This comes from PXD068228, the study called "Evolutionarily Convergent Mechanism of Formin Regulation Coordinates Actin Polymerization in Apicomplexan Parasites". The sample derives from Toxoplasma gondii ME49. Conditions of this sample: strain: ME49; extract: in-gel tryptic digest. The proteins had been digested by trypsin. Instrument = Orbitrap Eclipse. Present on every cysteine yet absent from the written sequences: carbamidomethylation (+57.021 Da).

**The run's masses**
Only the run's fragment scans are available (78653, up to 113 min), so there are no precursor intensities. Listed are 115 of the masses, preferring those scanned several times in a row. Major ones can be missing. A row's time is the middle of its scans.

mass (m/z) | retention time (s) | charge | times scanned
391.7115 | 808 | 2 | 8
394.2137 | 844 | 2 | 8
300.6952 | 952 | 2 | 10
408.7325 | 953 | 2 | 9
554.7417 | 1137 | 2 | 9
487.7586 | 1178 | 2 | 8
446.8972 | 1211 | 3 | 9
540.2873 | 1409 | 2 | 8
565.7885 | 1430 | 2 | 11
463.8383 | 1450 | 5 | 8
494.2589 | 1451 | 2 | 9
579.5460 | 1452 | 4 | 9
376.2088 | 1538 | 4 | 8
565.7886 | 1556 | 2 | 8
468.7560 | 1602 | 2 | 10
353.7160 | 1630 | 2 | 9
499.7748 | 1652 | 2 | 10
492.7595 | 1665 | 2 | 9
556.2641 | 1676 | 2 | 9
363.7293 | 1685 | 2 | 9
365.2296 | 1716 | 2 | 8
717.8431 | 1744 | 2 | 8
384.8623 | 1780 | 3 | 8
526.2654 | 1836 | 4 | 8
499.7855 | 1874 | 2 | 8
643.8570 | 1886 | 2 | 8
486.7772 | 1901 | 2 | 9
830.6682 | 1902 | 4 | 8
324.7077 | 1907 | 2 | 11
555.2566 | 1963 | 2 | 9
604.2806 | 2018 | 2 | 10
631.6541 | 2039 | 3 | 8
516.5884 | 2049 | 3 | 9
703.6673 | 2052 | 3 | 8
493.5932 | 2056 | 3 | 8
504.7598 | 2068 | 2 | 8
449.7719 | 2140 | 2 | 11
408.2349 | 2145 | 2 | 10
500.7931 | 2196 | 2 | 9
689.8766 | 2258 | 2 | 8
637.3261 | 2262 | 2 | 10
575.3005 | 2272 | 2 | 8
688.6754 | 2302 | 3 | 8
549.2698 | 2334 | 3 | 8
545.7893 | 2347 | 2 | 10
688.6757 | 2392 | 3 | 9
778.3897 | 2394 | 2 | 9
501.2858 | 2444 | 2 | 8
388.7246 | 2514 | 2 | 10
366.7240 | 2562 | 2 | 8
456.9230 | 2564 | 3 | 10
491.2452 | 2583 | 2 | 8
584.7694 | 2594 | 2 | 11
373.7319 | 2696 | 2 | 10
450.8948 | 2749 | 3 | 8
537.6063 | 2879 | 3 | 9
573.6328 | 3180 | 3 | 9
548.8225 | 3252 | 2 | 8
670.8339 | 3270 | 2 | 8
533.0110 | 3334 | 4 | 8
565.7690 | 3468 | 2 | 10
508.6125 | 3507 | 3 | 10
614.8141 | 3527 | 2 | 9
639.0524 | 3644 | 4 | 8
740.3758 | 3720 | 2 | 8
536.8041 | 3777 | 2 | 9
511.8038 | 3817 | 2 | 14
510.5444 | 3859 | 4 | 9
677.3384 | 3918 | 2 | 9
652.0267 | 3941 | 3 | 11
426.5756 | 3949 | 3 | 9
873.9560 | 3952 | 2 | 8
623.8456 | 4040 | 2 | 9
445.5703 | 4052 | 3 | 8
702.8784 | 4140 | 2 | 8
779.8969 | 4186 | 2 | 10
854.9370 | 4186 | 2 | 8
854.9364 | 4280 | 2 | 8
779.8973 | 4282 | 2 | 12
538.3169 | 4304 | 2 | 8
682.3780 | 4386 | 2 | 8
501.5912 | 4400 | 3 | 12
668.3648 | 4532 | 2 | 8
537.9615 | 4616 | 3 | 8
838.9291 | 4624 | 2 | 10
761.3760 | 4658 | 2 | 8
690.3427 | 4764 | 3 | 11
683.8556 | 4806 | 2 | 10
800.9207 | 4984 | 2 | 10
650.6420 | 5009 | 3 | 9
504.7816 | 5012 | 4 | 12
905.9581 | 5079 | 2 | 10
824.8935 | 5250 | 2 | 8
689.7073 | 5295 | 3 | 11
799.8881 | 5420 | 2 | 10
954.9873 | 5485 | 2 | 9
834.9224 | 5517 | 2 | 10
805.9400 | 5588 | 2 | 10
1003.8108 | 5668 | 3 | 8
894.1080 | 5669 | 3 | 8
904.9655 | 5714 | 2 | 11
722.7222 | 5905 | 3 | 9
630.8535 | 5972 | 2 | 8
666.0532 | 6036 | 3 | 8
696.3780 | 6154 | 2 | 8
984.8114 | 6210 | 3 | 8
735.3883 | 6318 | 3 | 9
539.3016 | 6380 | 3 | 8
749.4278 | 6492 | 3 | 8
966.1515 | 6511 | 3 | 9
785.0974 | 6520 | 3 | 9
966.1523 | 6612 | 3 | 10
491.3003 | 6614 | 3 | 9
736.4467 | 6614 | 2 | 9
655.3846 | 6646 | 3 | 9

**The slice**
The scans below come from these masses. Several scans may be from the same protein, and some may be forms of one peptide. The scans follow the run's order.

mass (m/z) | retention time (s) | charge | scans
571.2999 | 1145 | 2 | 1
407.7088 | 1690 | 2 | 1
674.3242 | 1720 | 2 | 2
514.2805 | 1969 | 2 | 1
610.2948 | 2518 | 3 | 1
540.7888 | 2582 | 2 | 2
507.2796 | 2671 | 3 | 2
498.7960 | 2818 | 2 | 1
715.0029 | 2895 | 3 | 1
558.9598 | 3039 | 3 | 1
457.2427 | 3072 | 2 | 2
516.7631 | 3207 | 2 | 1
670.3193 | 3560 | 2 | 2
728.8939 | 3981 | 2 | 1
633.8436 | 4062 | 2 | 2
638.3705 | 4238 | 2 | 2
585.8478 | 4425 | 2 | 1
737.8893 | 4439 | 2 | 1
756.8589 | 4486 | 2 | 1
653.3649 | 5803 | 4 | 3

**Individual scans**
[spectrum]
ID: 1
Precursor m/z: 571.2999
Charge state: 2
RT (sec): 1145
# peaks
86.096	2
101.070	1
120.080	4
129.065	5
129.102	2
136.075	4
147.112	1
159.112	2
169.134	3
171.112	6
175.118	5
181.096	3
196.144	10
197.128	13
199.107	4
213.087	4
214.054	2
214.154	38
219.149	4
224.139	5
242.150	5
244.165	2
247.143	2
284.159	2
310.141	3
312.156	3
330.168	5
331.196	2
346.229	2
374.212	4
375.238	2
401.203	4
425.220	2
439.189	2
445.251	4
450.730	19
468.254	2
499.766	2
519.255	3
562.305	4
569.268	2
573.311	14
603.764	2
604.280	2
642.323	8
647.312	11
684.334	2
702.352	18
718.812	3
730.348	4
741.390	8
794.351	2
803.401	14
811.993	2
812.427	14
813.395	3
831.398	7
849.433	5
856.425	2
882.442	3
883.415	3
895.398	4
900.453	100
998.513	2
Interpreted peaks:
86.096,imm. L/I
101.070,a1
129.065,GA internal
171.112,PT-CO internal
175.118,y1
181.096,PT-H2O internal
199.107,PT internal
214.154,a2
224.139,b2-H2O
242.150,b2
374.212,y4
445.251,y5
450.730,y10 2+
573.311,y7
702.352,y8
803.401,y9
882.442,y10-H2O
900.453,y10
First choice: QIPTEGAAGAAR
Match confidence: 99%

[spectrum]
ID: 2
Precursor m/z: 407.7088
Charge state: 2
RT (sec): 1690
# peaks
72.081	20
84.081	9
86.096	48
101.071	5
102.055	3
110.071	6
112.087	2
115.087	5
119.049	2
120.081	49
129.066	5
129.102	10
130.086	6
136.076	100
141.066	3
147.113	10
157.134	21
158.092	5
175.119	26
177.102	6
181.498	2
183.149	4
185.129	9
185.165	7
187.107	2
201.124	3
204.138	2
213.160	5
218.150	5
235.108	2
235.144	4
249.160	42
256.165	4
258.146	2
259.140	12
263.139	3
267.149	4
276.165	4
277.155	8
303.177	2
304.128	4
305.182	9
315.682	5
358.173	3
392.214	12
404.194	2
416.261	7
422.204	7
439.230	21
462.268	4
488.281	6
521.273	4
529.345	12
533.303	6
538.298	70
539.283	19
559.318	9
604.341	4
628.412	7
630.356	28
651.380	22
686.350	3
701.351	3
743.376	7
Interpreted peaks:
84.081,imm. K-NH3
101.071,a2
120.081,imm. F
129.066,b2
129.102,y1-H2O
130.086,y1-NH3
147.113,y1
201.124,y2-NH3
218.150,y2
305.182,y3
392.214,y4
521.273,y5-H2O
539.283,y5
686.350,y6
743.376,y7
First choice: AGFFSSAK
Match confidence: 99%

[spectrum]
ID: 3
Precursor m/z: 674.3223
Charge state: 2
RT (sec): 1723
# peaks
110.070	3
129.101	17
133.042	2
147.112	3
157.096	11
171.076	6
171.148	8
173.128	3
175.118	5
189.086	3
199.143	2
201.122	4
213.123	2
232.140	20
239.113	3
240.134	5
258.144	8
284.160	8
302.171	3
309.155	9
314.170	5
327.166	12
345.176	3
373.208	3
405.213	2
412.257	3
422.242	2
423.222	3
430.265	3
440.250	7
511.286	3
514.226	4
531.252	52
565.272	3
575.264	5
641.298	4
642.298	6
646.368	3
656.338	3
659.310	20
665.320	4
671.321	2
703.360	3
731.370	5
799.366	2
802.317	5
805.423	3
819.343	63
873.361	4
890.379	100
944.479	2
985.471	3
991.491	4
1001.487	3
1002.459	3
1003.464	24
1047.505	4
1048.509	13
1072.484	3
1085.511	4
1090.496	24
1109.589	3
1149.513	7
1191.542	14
Interpreted peaks:
129.101,a2
133.042,imm. C(cam)
157.096,b2
171.076,TS-H2O internal
173.128,VT-CO internal
175.118,y1
189.086,TS internal
201.122,VT internal
232.140,y2
240.134,b3-H2O
258.144,b3
284.160,TSL-H2O internal
302.171,TSL internal
327.166,b4-H2O
345.176,b4
373.208,TSLA internal
440.250,b5-H2O
511.286,b6-H2O
514.226,y5-NH3
531.252,y5
641.298,y6-H2O
659.310,y6
665.320,precursor-H2O 2+
671.321,b7-H2O
802.317,y7-NH3
819.343,y7
890.379,y8
1003.464,y9
1072.484,y10-H2O
1090.496,y10
1191.542,y11
First choice: GVTSLACQPSDGR
Match confidence: 99%

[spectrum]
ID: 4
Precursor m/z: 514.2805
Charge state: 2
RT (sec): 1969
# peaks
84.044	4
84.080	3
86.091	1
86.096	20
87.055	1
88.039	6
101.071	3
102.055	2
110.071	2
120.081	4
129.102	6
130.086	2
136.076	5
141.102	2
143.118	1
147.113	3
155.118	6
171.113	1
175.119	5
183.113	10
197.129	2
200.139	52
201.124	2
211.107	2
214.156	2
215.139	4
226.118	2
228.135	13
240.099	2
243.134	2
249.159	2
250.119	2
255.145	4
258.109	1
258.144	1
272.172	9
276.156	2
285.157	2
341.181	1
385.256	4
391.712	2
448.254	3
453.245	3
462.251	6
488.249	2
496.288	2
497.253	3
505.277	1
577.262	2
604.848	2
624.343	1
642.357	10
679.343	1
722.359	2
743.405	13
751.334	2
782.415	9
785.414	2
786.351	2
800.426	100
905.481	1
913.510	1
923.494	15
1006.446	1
Interpreted peaks:
84.044,imm. E-H2O
86.096,imm. L/I
87.055,a1
101.071,imm. Q
102.055,imm. E
143.118,LG-CO internal
171.113,LG internal
175.119,y1
200.139,a2
211.107,b2-NH3
228.135,b2
240.099,EQ-H2O internal
255.145,y2-NH3
258.109,EQ internal
272.172,y2
285.157,b3
385.256,y3
391.712,y7-H2O 2+
448.254,y8-H2O 2+
496.288,y4-NH3
505.277,precursor-H2O 2+
624.343,y5-H2O
642.357,y5
743.405,y6
782.415,y7-H2O
800.426,y7
913.510,y8
First choice: NLGTEQLPR
Match confidence: 99%

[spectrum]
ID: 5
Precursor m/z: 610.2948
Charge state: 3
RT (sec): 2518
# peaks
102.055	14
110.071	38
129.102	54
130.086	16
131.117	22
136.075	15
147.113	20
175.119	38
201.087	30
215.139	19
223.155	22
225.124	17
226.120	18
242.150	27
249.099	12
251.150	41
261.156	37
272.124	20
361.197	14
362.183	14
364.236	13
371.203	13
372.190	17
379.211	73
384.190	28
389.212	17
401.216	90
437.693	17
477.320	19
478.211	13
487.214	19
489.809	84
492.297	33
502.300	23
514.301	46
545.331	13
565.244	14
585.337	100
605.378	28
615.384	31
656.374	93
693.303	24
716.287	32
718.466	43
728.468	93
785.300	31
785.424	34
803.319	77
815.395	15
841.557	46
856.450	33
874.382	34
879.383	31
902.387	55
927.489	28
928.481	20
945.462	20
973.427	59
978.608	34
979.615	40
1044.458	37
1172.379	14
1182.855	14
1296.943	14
Interpreted peaks:
102.055,a1
175.119,y1
201.087,b2
242.150,VAA internal
272.124,AAE internal
384.190,y3-NH3
401.216,y3
478.211,b9-H2O 2+
487.214,b9 2+
514.301,y4
585.337,y5
656.374,y6
716.287,b6
785.300,b7-H2O
785.424,y7
803.319,b7
856.450,y8
902.387,b8
927.489,y9
973.427,b9
1044.458,b10
First choice: EARDEDSVAAEAALPER
Match confidence: 99%

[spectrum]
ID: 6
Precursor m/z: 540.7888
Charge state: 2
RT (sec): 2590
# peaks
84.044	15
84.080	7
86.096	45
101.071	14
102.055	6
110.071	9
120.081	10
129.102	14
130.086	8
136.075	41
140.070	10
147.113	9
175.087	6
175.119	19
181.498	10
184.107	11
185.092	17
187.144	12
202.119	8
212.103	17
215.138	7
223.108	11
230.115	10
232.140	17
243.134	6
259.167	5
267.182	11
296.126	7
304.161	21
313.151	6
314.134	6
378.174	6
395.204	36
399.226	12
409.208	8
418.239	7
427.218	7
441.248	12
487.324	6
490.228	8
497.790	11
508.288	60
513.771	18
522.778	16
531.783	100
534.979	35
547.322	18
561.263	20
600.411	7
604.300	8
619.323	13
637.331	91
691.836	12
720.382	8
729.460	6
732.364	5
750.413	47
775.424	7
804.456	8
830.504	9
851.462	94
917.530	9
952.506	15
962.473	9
Interpreted peaks:
84.044,imm. E-H2O
86.096,imm. L/I
101.071,a1
102.055,imm. E
136.075,imm. Y
175.119,y1
187.144,TL-CO internal
202.119,a2
212.103,b2-H2O
215.138,TL internal
230.115,b2
232.140,y2
243.134,LE internal
313.151,b3-H2O
314.134,b3-NH3
378.174,y3-NH3
395.204,y3
427.218,b4-NH3
508.288,y4
531.783,precursor-H2O 2+
619.323,y5-H2O
637.331,y5
750.413,y6
851.462,y7
952.506,y8
First choice: QTTLELYGR
Match confidence: 99%

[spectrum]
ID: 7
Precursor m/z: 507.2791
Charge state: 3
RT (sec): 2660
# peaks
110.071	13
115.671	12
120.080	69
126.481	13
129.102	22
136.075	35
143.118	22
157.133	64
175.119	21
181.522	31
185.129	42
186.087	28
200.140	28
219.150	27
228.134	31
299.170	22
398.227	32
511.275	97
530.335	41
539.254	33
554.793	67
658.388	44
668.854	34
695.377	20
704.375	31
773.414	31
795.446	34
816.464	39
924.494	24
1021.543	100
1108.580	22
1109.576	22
Interpreted peaks:
110.071,imm. H
157.133,a2
175.119,y1
185.129,b2
186.087,AN internal
200.140,NL-CO internal
228.134,NL internal
299.170,b3
398.227,y6 2+
511.275,y8 2+
530.335,y4
554.793,y9 2+
658.388,y5
795.446,y6
924.494,y7
1021.543,y8
1108.580,y9
1109.576,y9 iso1
First choice: LANLSPEHQEIIR
Match confidence: 99%

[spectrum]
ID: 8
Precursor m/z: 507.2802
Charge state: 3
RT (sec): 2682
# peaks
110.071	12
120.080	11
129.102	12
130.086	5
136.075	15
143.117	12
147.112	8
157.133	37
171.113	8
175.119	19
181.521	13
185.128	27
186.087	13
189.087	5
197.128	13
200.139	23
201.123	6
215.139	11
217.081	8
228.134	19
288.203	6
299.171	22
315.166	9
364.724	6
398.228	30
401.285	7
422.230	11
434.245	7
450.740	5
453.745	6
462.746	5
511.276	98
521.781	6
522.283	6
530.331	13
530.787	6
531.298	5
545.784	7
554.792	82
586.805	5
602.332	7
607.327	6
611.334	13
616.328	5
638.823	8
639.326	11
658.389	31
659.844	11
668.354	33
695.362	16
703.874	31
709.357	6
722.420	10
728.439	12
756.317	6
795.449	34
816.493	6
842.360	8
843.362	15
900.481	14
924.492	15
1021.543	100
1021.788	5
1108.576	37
The same precursor as scan 7 and at about the same time. The peaks in common include that scan's y5, y6, y6 2+, y7, y8, y8 2+, y9 and y9 2+.
Interpreted peaks:
110.071,imm. H
157.133,a2
175.119,y1
185.128,b2
186.087,AN internal
200.139,NL-CO internal
201.123,LS internal
228.134,NL internal
288.203,y2
299.171,b3
315.166,NLS internal
398.228,y6 2+
401.285,y3
453.745,y7-H2O 2+
462.746,y7 2+
511.276,y8 2+
530.331,y4
545.784,y9-H2O 2+
554.792,y9 2+
602.332,y10-H2O 2+
611.334,y10 2+
658.389,y5
659.844,y11-NH3 2+
668.354,y11 2+
695.362,y12-NH3 2+
703.874,y12 2+
795.449,y6
924.492,y7
1021.543,y8
1108.576,y9
First choice: LANLSPEHQEIIR
Match confidence: 99%

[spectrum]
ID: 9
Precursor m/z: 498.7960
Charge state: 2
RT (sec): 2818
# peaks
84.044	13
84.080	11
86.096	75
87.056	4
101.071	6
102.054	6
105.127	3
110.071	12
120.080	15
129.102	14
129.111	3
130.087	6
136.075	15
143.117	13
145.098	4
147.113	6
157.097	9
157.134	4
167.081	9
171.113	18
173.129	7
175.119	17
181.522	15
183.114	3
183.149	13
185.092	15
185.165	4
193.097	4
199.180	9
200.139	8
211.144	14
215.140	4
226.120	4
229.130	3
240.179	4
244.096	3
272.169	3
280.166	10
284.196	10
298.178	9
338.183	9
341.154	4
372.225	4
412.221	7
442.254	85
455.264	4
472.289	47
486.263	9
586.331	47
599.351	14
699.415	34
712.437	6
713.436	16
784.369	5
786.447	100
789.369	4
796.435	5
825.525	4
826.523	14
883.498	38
Interpreted peaks:
86.096,imm. L/I
87.056,imm. N
157.097,PS-CO internal
167.081,PS-H2O internal
175.119,y1
183.149,a2
185.092,PS internal
211.144,b2
280.166,b3-H2O
298.178,b3
412.221,PSIN internal
442.254,y8 2+
455.264,y4-NH3
472.289,y4
586.331,y5
699.415,y6
786.447,y7
883.498,y8
First choice: LPSINPVTR
Match confidence: 99%

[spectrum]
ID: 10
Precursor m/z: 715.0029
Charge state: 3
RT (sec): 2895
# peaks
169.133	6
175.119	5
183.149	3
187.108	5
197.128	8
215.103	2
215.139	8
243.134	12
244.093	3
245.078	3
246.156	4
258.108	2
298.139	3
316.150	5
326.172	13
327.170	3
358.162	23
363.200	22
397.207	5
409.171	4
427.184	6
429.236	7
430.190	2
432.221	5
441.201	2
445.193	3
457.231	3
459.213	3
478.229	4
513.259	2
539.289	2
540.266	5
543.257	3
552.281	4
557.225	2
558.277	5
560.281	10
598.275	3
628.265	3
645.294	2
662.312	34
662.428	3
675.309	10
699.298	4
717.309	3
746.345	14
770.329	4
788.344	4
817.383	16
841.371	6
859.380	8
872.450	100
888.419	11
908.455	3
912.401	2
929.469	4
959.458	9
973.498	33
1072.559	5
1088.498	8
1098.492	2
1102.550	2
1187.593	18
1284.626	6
Interpreted peaks:
175.119,y1
244.093,GDA internal
246.156,y2
258.108,DAA internal
326.172,PVE internal
397.207,APVE internal
432.221,y4
543.257,y5-NH3
557.225,b6-H2O
560.281,y5
628.265,b7-H2O
675.309,y6
699.298,b8-H2O
717.309,b8
746.345,y7
770.329,b9-H2O
788.344,b9
817.383,y8
841.371,b10-H2O
859.380,b10
888.419,y9
959.458,y10
1088.498,y11
1284.626,y13
First choice: ETATGDAAAAPVEAAAADQGEAR
Match confidence: 99%

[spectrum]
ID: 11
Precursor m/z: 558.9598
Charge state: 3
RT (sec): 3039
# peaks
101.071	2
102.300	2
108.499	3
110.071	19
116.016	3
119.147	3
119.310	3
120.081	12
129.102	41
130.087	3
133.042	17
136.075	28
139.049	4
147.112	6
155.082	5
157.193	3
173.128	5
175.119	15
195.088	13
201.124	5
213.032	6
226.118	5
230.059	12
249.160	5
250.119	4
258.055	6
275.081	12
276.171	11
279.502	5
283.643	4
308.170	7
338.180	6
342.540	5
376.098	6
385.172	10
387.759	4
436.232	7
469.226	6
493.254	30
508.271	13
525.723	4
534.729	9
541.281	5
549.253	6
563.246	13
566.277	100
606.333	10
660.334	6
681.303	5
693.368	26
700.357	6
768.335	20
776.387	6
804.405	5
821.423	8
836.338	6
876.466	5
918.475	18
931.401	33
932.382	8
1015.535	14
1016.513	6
Interpreted peaks:
101.071,imm. Q
120.081,imm. F
175.119,y1
276.171,b2
338.180,y6-H2O 2+
385.172,PGET internal
436.232,y3
493.254,y4
508.271,y9 2+
541.281,b5-H2O
606.333,y5
660.334,b6
693.368,y6
700.357,y13 2+
804.405,y7-NH3
821.423,y7
918.475,y8
1015.535,y9
First choice: FKPGETPPQSLGFNR
Match confidence: 99%

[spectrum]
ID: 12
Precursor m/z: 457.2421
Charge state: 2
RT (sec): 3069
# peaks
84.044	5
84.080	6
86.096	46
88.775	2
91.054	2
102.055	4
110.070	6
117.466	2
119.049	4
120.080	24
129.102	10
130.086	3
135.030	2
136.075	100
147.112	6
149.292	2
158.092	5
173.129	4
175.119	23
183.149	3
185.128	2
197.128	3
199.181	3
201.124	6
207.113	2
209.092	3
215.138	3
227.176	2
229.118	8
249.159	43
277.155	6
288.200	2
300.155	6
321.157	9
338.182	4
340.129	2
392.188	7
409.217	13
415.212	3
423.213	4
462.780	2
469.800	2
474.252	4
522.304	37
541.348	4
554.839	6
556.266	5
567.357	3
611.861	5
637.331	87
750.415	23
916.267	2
Interpreted peaks:
86.096,imm. L/I
136.075,imm. Y
158.092,y1-NH3
175.119,y1
185.128,LA internal
201.124,LD-CO internal
229.118,LD internal
249.159,a2
277.155,b2
300.155,DLA internal
321.157,y2-NH3
338.182,y2
409.217,y3
522.304,y4
637.331,y5
750.415,y6
First choice: YLDLAYR
Match confidence: 99%

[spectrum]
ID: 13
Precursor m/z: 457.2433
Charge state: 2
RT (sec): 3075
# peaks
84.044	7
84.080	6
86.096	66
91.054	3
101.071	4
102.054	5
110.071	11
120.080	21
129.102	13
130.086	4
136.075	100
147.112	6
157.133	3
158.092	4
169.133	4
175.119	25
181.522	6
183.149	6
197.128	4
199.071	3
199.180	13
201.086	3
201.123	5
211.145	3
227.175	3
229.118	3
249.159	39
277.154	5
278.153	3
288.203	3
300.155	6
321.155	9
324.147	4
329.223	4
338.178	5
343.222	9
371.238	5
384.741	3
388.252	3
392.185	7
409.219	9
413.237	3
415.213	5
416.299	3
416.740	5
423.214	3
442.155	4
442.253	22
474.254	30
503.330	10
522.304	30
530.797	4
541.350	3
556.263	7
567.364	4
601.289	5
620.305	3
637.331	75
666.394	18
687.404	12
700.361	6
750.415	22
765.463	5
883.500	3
Same precursor as scan 12 and at about the same time. Shared peaks include scan 12's b2, y1, y2, y3, y4, y5 and y6.
Interpreted peaks:
86.096,imm. L/I
136.075,imm. Y
158.092,y1-NH3
175.119,y1
201.123,LD-CO internal
229.118,LD internal
249.159,a2
277.154,b2
300.155,DLA internal
321.155,y2-NH3
338.178,y2
392.185,b3
409.219,y3
413.237,LDLA internal
522.304,y4
620.305,y5-NH3
637.331,y5
750.415,y6
First choice: YLDLAYR
Match confidence: 99%

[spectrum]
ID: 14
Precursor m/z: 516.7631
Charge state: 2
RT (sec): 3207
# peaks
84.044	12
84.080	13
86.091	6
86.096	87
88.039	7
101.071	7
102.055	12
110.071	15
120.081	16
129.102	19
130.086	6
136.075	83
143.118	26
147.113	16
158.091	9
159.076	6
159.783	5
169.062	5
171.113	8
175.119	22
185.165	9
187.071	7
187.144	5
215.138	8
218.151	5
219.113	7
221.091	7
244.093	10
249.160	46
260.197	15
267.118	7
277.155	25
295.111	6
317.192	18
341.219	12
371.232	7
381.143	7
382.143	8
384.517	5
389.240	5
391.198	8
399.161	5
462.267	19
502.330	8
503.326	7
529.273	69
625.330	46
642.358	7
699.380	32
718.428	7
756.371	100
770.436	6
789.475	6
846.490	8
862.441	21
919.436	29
Interpreted peaks:
86.096,imm. L/I
136.075,imm. Y
158.091,y1-NH3
175.119,y1
249.160,a2
267.118,YM-CO internal
277.155,b2
295.111,YM internal
382.143,MYS internal
462.267,y4
625.330,y5
756.371,y6
919.436,y7
First choice: LYMYSISR
Match confidence: 99%

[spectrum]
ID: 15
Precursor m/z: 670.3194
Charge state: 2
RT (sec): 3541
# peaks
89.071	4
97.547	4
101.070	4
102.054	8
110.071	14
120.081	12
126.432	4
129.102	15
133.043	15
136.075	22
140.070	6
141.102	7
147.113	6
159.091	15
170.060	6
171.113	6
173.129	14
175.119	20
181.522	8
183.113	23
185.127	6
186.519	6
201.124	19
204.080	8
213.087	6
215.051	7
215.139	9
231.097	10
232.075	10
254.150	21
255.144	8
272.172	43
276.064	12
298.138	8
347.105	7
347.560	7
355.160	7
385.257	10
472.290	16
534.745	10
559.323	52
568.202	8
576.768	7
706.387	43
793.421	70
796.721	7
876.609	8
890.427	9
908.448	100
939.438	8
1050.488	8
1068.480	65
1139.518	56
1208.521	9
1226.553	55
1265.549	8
Interpreted peaks:
120.081,imm. F
133.043,imm. C(cam)
173.129,a2
175.119,y1
183.113,b2-H2O
201.124,b2
204.080,AC-CO internal
232.075,AC internal
254.150,b3-H2O
255.144,y2-NH3
272.172,y2
276.064,CD internal
347.105,ACD internal
385.257,y3
472.290,y4
534.745,y9 2+
559.323,y5
706.387,y6
793.421,y7
890.427,y8-H2O
908.448,y8
1068.480,b10
1139.518,y10
1226.553,y11
First choice: LSACDSFSSLPR
Match confidence: 99%

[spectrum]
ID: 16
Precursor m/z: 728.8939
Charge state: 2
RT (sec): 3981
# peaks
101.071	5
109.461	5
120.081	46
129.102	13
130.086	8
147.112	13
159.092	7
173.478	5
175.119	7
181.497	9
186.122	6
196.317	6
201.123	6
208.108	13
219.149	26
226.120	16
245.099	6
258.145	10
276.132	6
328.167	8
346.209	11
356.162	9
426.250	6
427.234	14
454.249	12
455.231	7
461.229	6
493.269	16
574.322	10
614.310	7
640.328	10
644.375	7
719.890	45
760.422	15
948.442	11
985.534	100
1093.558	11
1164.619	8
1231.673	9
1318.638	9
Interpreted peaks:
101.071,a1
120.081,imm. F
129.102,y1-H2O
130.086,y1-NH3
147.112,y1
208.108,b2-H2O
226.120,b2
258.145,y2-NH3
346.209,y3
356.162,b3-NH3
454.249,b4-H2O
455.231,b4-NH3
493.269,y9 2+
574.322,y5
640.328,PQSVLD internal
719.890,precursor-H2O 2+
760.422,y7
985.534,y9
1164.619,b11-H2O
1231.673,y11
First choice: QPFVPQSVLDAQK
Match confidence: 99%

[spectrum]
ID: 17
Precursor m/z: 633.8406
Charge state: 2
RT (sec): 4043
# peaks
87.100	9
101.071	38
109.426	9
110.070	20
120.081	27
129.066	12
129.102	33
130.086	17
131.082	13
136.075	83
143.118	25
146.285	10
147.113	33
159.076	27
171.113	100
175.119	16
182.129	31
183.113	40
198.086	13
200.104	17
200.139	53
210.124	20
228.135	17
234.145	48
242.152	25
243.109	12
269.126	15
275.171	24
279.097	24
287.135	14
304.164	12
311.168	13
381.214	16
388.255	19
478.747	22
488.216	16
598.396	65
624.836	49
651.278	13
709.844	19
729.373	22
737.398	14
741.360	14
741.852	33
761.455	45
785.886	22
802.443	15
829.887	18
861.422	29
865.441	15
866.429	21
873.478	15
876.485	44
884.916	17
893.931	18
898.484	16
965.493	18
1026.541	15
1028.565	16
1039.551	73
Interpreted peaks:
101.071,a1
129.066,GA internal
129.102,y1-H2O
130.086,y1-NH3
136.075,imm. Y
143.118,LG-CO internal
147.113,y1
171.113,LG internal
200.139,a2
210.124,b2-H2O
228.135,b2
242.152,LGA internal
275.171,y3
279.097,YD internal
388.255,y4
488.216,b4-H2O
598.396,y6
624.836,precursor-H2O 2+
651.278,b5-H2O
761.455,y7
861.422,b7-H2O
876.485,y8
1039.551,y9
First choice: QVYDYPLLGAK
Match confidence: 99%

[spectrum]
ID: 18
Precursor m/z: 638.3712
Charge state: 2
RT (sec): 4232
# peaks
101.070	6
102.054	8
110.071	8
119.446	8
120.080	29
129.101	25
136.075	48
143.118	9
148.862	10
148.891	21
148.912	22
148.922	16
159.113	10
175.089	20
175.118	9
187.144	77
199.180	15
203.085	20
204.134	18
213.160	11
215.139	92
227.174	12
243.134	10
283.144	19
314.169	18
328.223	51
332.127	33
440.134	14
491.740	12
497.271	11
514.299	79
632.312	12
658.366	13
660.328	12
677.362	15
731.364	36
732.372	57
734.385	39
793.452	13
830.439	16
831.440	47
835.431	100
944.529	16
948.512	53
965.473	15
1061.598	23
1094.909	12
Interpreted peaks:
129.101,y1-H2O
136.075,imm. Y
187.144,a2
199.180,LL-CO internal
204.134,y2
215.139,b2
227.174,LL internal
328.223,b3
497.271,y5-NH3
514.299,y5
677.362,y6
734.385,y7
835.431,y8
948.512,y9
1061.598,y10
First choice: TLLLTGYPNVGK
Match confidence: 99%
Apparently also in the isolation window: MAELVAELENR (2+, m/z 637.82): y1 175.118, b2 203.085, b3 332.127, y5 660.328, y6 731.364, y7 830.439

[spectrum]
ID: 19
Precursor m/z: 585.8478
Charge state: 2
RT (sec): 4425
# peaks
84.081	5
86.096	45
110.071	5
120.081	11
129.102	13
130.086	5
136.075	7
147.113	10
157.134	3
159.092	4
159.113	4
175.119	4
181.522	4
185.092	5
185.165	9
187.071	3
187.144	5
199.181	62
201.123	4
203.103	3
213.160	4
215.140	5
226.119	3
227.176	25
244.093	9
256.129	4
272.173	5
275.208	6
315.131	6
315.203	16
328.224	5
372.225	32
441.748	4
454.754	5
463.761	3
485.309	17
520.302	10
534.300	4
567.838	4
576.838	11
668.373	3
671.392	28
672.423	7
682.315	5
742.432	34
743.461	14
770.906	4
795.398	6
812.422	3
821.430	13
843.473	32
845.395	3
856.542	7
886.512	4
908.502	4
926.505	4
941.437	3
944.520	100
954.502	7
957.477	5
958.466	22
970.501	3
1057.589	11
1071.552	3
Interpreted peaks:
84.081,imm. K-NH3
86.096,imm. L/I
129.102,y1-H2O
130.086,y1-NH3
147.113,y1
159.092,imm. W
185.092,TT-H2O internal
187.144,LT-CO internal
199.181,a2
201.123,y2-NH3
203.103,TT internal
215.140,LT internal
226.119,GPA internal
227.176,b2
315.203,y3
328.224,b3
372.225,y4
463.761,y9-H2O 2+
485.309,y5
520.302,y10-H2O 2+
576.838,precursor-H2O 2+
668.373,b6-H2O
671.392,y6
742.432,y7
843.473,y8
926.505,y9-H2O
944.520,y9
First choice: LLTTAWLGPAK
Match confidence: 99%

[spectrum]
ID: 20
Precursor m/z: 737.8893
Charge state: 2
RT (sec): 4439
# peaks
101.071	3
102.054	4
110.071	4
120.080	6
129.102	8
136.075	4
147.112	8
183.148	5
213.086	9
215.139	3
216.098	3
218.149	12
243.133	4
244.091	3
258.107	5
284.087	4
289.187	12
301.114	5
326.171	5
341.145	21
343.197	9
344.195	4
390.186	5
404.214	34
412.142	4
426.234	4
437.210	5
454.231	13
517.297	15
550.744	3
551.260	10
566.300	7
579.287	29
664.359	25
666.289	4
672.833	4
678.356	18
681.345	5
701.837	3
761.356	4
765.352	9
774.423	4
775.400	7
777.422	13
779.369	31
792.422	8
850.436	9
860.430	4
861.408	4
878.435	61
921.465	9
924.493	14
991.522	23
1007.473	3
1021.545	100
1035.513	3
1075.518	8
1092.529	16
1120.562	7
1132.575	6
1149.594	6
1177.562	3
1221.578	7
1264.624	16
Interpreted peaks:
101.071,imm. Q
120.080,imm. F
136.075,imm. Y
183.148,a2
326.171,b3
341.145,PDQ internal
344.195,PFV internal
426.234,a4
454.231,b4
566.300,y10-H2O 2+
579.287,y5
672.833,y12-NH3 2+
678.356,y6
681.345,y12 2+
777.422,y7
924.493,y8
1021.545,y9
1120.562,b11-NH3
1132.575,y10-NH3
1149.594,y10
1264.624,y11
First choice: LPDQPFVVPGSYR
Match confidence: 99%

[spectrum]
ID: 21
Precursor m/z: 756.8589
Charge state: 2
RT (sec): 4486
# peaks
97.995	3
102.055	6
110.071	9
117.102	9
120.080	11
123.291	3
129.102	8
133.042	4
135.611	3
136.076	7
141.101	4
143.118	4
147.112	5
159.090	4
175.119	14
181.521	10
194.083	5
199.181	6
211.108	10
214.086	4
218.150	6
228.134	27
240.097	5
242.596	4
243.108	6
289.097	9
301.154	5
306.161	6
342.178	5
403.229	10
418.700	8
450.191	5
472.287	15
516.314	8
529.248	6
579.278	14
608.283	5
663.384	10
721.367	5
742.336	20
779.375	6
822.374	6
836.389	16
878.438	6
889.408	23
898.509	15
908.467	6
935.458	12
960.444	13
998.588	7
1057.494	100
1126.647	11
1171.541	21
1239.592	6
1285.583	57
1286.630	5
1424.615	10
Interpreted peaks:
120.080,imm. F
136.076,imm. Y
159.090,imm. W
175.119,y1
211.108,b2-NH3
228.134,b2
243.108,QN internal
306.161,y2
342.178,b3
529.248,y8 2+
579.278,y4
742.336,y5
889.408,y6
960.444,y7
1057.494,y8
1171.541,y9
1285.583,y10
First choice: VQNNPAFYSWMR
Match confidence: 99%

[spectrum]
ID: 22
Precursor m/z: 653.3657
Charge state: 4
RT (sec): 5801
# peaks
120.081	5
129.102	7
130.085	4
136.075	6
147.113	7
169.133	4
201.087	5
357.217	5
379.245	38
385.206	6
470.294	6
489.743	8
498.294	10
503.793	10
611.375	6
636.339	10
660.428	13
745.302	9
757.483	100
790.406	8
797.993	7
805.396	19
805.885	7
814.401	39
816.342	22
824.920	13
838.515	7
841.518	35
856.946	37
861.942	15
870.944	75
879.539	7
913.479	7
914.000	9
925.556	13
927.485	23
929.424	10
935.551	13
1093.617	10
Interpreted peaks:
129.102,y1-H2O
130.085,y1-NH3
147.113,y1
201.087,AE internal
379.245,y7 2+
498.294,PSSLL internal
611.375,PSSLLL internal
660.428,y6
745.302,b7
757.483,y7
797.993,y15 2+
805.396,b16-H2O 2+
805.885,b16-NH3 2+
814.401,b16 2+
816.342,b8
841.518,y16 2+
861.942,b17-H2O 2+
870.944,b17 2+
927.485,b18 2+
929.424,b9
First choice: KAEEGDDALSALRPSSLLPSSLLLK
Match confidence: 90%

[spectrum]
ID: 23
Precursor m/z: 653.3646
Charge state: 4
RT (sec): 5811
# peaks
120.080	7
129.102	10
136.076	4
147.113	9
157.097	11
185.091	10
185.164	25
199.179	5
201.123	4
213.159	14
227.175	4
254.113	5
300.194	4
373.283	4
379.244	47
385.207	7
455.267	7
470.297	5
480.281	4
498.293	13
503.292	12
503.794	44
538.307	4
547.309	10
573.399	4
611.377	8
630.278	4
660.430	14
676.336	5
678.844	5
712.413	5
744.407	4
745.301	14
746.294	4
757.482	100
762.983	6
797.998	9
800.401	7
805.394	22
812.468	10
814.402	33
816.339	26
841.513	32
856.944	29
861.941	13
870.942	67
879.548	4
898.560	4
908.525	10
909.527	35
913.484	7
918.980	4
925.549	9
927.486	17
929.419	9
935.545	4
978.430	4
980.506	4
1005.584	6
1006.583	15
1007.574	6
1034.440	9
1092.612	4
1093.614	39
The same precursor as scan 22 and at about the same time. The peaks in common include scan 22's b17 2+, b18 2+, y1, y6, y7, y7 2+, y15 2+ and y16 2+.
Interpreted peaks:
129.102,y1-H2O
147.113,y1
157.097,PS-CO internal
185.091,PS internal
199.179,LL-CO internal
201.123,LS internal
227.175,LL internal
373.283,y3
379.244,y7 2+
385.207,PSSL internal
498.293,PSSLL internal
573.399,y5
611.377,PSSLLL internal
630.278,b6
660.430,y6
678.844,b13 2+
745.301,b7
757.482,y7
797.998,y15 2+
805.394,b16-H2O 2+
814.402,b16 2+
816.339,b8
841.513,y16 2+
861.941,b17-H2O 2+
870.942,b17 2+
918.980,b18-NH3 2+
927.486,b18 2+
929.419,b9
First choice: KAEEGDDALSALRPSSLLPSSLLLK
Match confidence: 99%
Apparently also in the isolation window: LVSPPFIAVFSK (2+, m/z 652.88): b2 213.159, b3 300.194, y4 480.281, y8 908.525, y9 1005.584, y10 1092.612

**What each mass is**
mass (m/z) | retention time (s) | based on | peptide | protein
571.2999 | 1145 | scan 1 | QIPTEGAAGAAR | START-2 domain protein (S8FAR3)
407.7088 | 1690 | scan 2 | AGFFSSAK | Rab GDP dissociation inhibitor (A0A125YTR8)
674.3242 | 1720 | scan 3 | GVTSLACQPSDGR | NLE (NUC135) domain-containing protein (S8EYN2)
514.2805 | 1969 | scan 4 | NLGTEQLPR | NLE (NUC135) domain-containing protein (S8EYN2)
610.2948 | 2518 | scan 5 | EARDEDSVAAEAALPER | START-2 domain protein (S8FAR3)
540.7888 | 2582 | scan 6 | QTTLELYGR | START-2 domain protein (S8FAR3)
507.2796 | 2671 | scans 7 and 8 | LANLSPEHQEIIR | Nucleolar GTP-binding protein 1, putative (S8F4G9)
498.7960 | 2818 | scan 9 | LPSINPVTR | Nucleolar GTP-binding protein 1, putative (S8F4G9)
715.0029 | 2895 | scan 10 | ETATGDAAAAPVEAAAADQGEAR | START-2 domain protein (S8FAR3)
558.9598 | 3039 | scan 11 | FKPGETPPQSLGFNR | Rab GDP dissociation inhibitor (A0A125YTR8)
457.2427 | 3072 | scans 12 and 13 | YLDLAYR | START-2 domain protein (S8FAR3)
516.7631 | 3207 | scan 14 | LYMYSISR | Rab GDP dissociation inhibitor (A0A125YTR8)
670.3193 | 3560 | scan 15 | LSACDSFSSLPR | START-2 domain protein (S8FAR3)
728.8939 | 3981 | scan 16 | QPFVPQSVLDAQK | Nucleolar GTP-binding protein 1, putative (S8F4G9)
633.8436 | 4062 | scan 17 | QVYDYPLLGAK | START-2 domain protein (S8FAR3)
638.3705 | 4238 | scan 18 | TLLLTGYPNVGK | Nucleolar GTP-binding protein 1, putative (S8F4G9)
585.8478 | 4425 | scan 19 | LLTTAWLGPAK | NLE (NUC135) domain-containing protein (S8EYN2)
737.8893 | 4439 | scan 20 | LPDQPFVVPGSYR | NLE (NUC135) domain-containing protein (S8EYN2)
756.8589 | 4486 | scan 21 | VQNNPAFYSWMR | START-2 domain protein (S8FAR3)
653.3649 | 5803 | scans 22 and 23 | KAEEGDDALSALRPSSLLPSSLLLK | START-2 domain protein (S8FAR3)

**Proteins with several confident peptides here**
- Scans 1, 5, 6, 10, 12, 13, 15, 17, 21, 22 and 23: 9 peptides of START-2 domain protein (TGME49_252430, S8FAR3). These scans cover residues 142-153, 176-198, 327-351, 407-418, 465-481, 535-541, 598-608, 671-679 and 723-734 of its 767 residues.
- Scans 2, 11 and 14: 3 peptides of Rab GDP dissociation inhibitor (TGME49_202380, A0A125YTR8). These scans cover residues 55-69, 115-122 and 219-226 of its 456 residues.
- Scans 3, 4, 19 and 20: 4 peptides of NLE (NUC135) domain-containing protein (TGME49_309950, S8EYN2). These scans cover residues 70-82, 147-155, 435-447 and 575-585 of its 610 residues.
- Scans 7, 8, 9, 16 and 18: 4 peptides of Nucleolar GTP-binding protein 1, putative (TGME49_261520, S8F4G9). These scans cover residues 164-184, 299-311 and 387-399 of its 719 residues.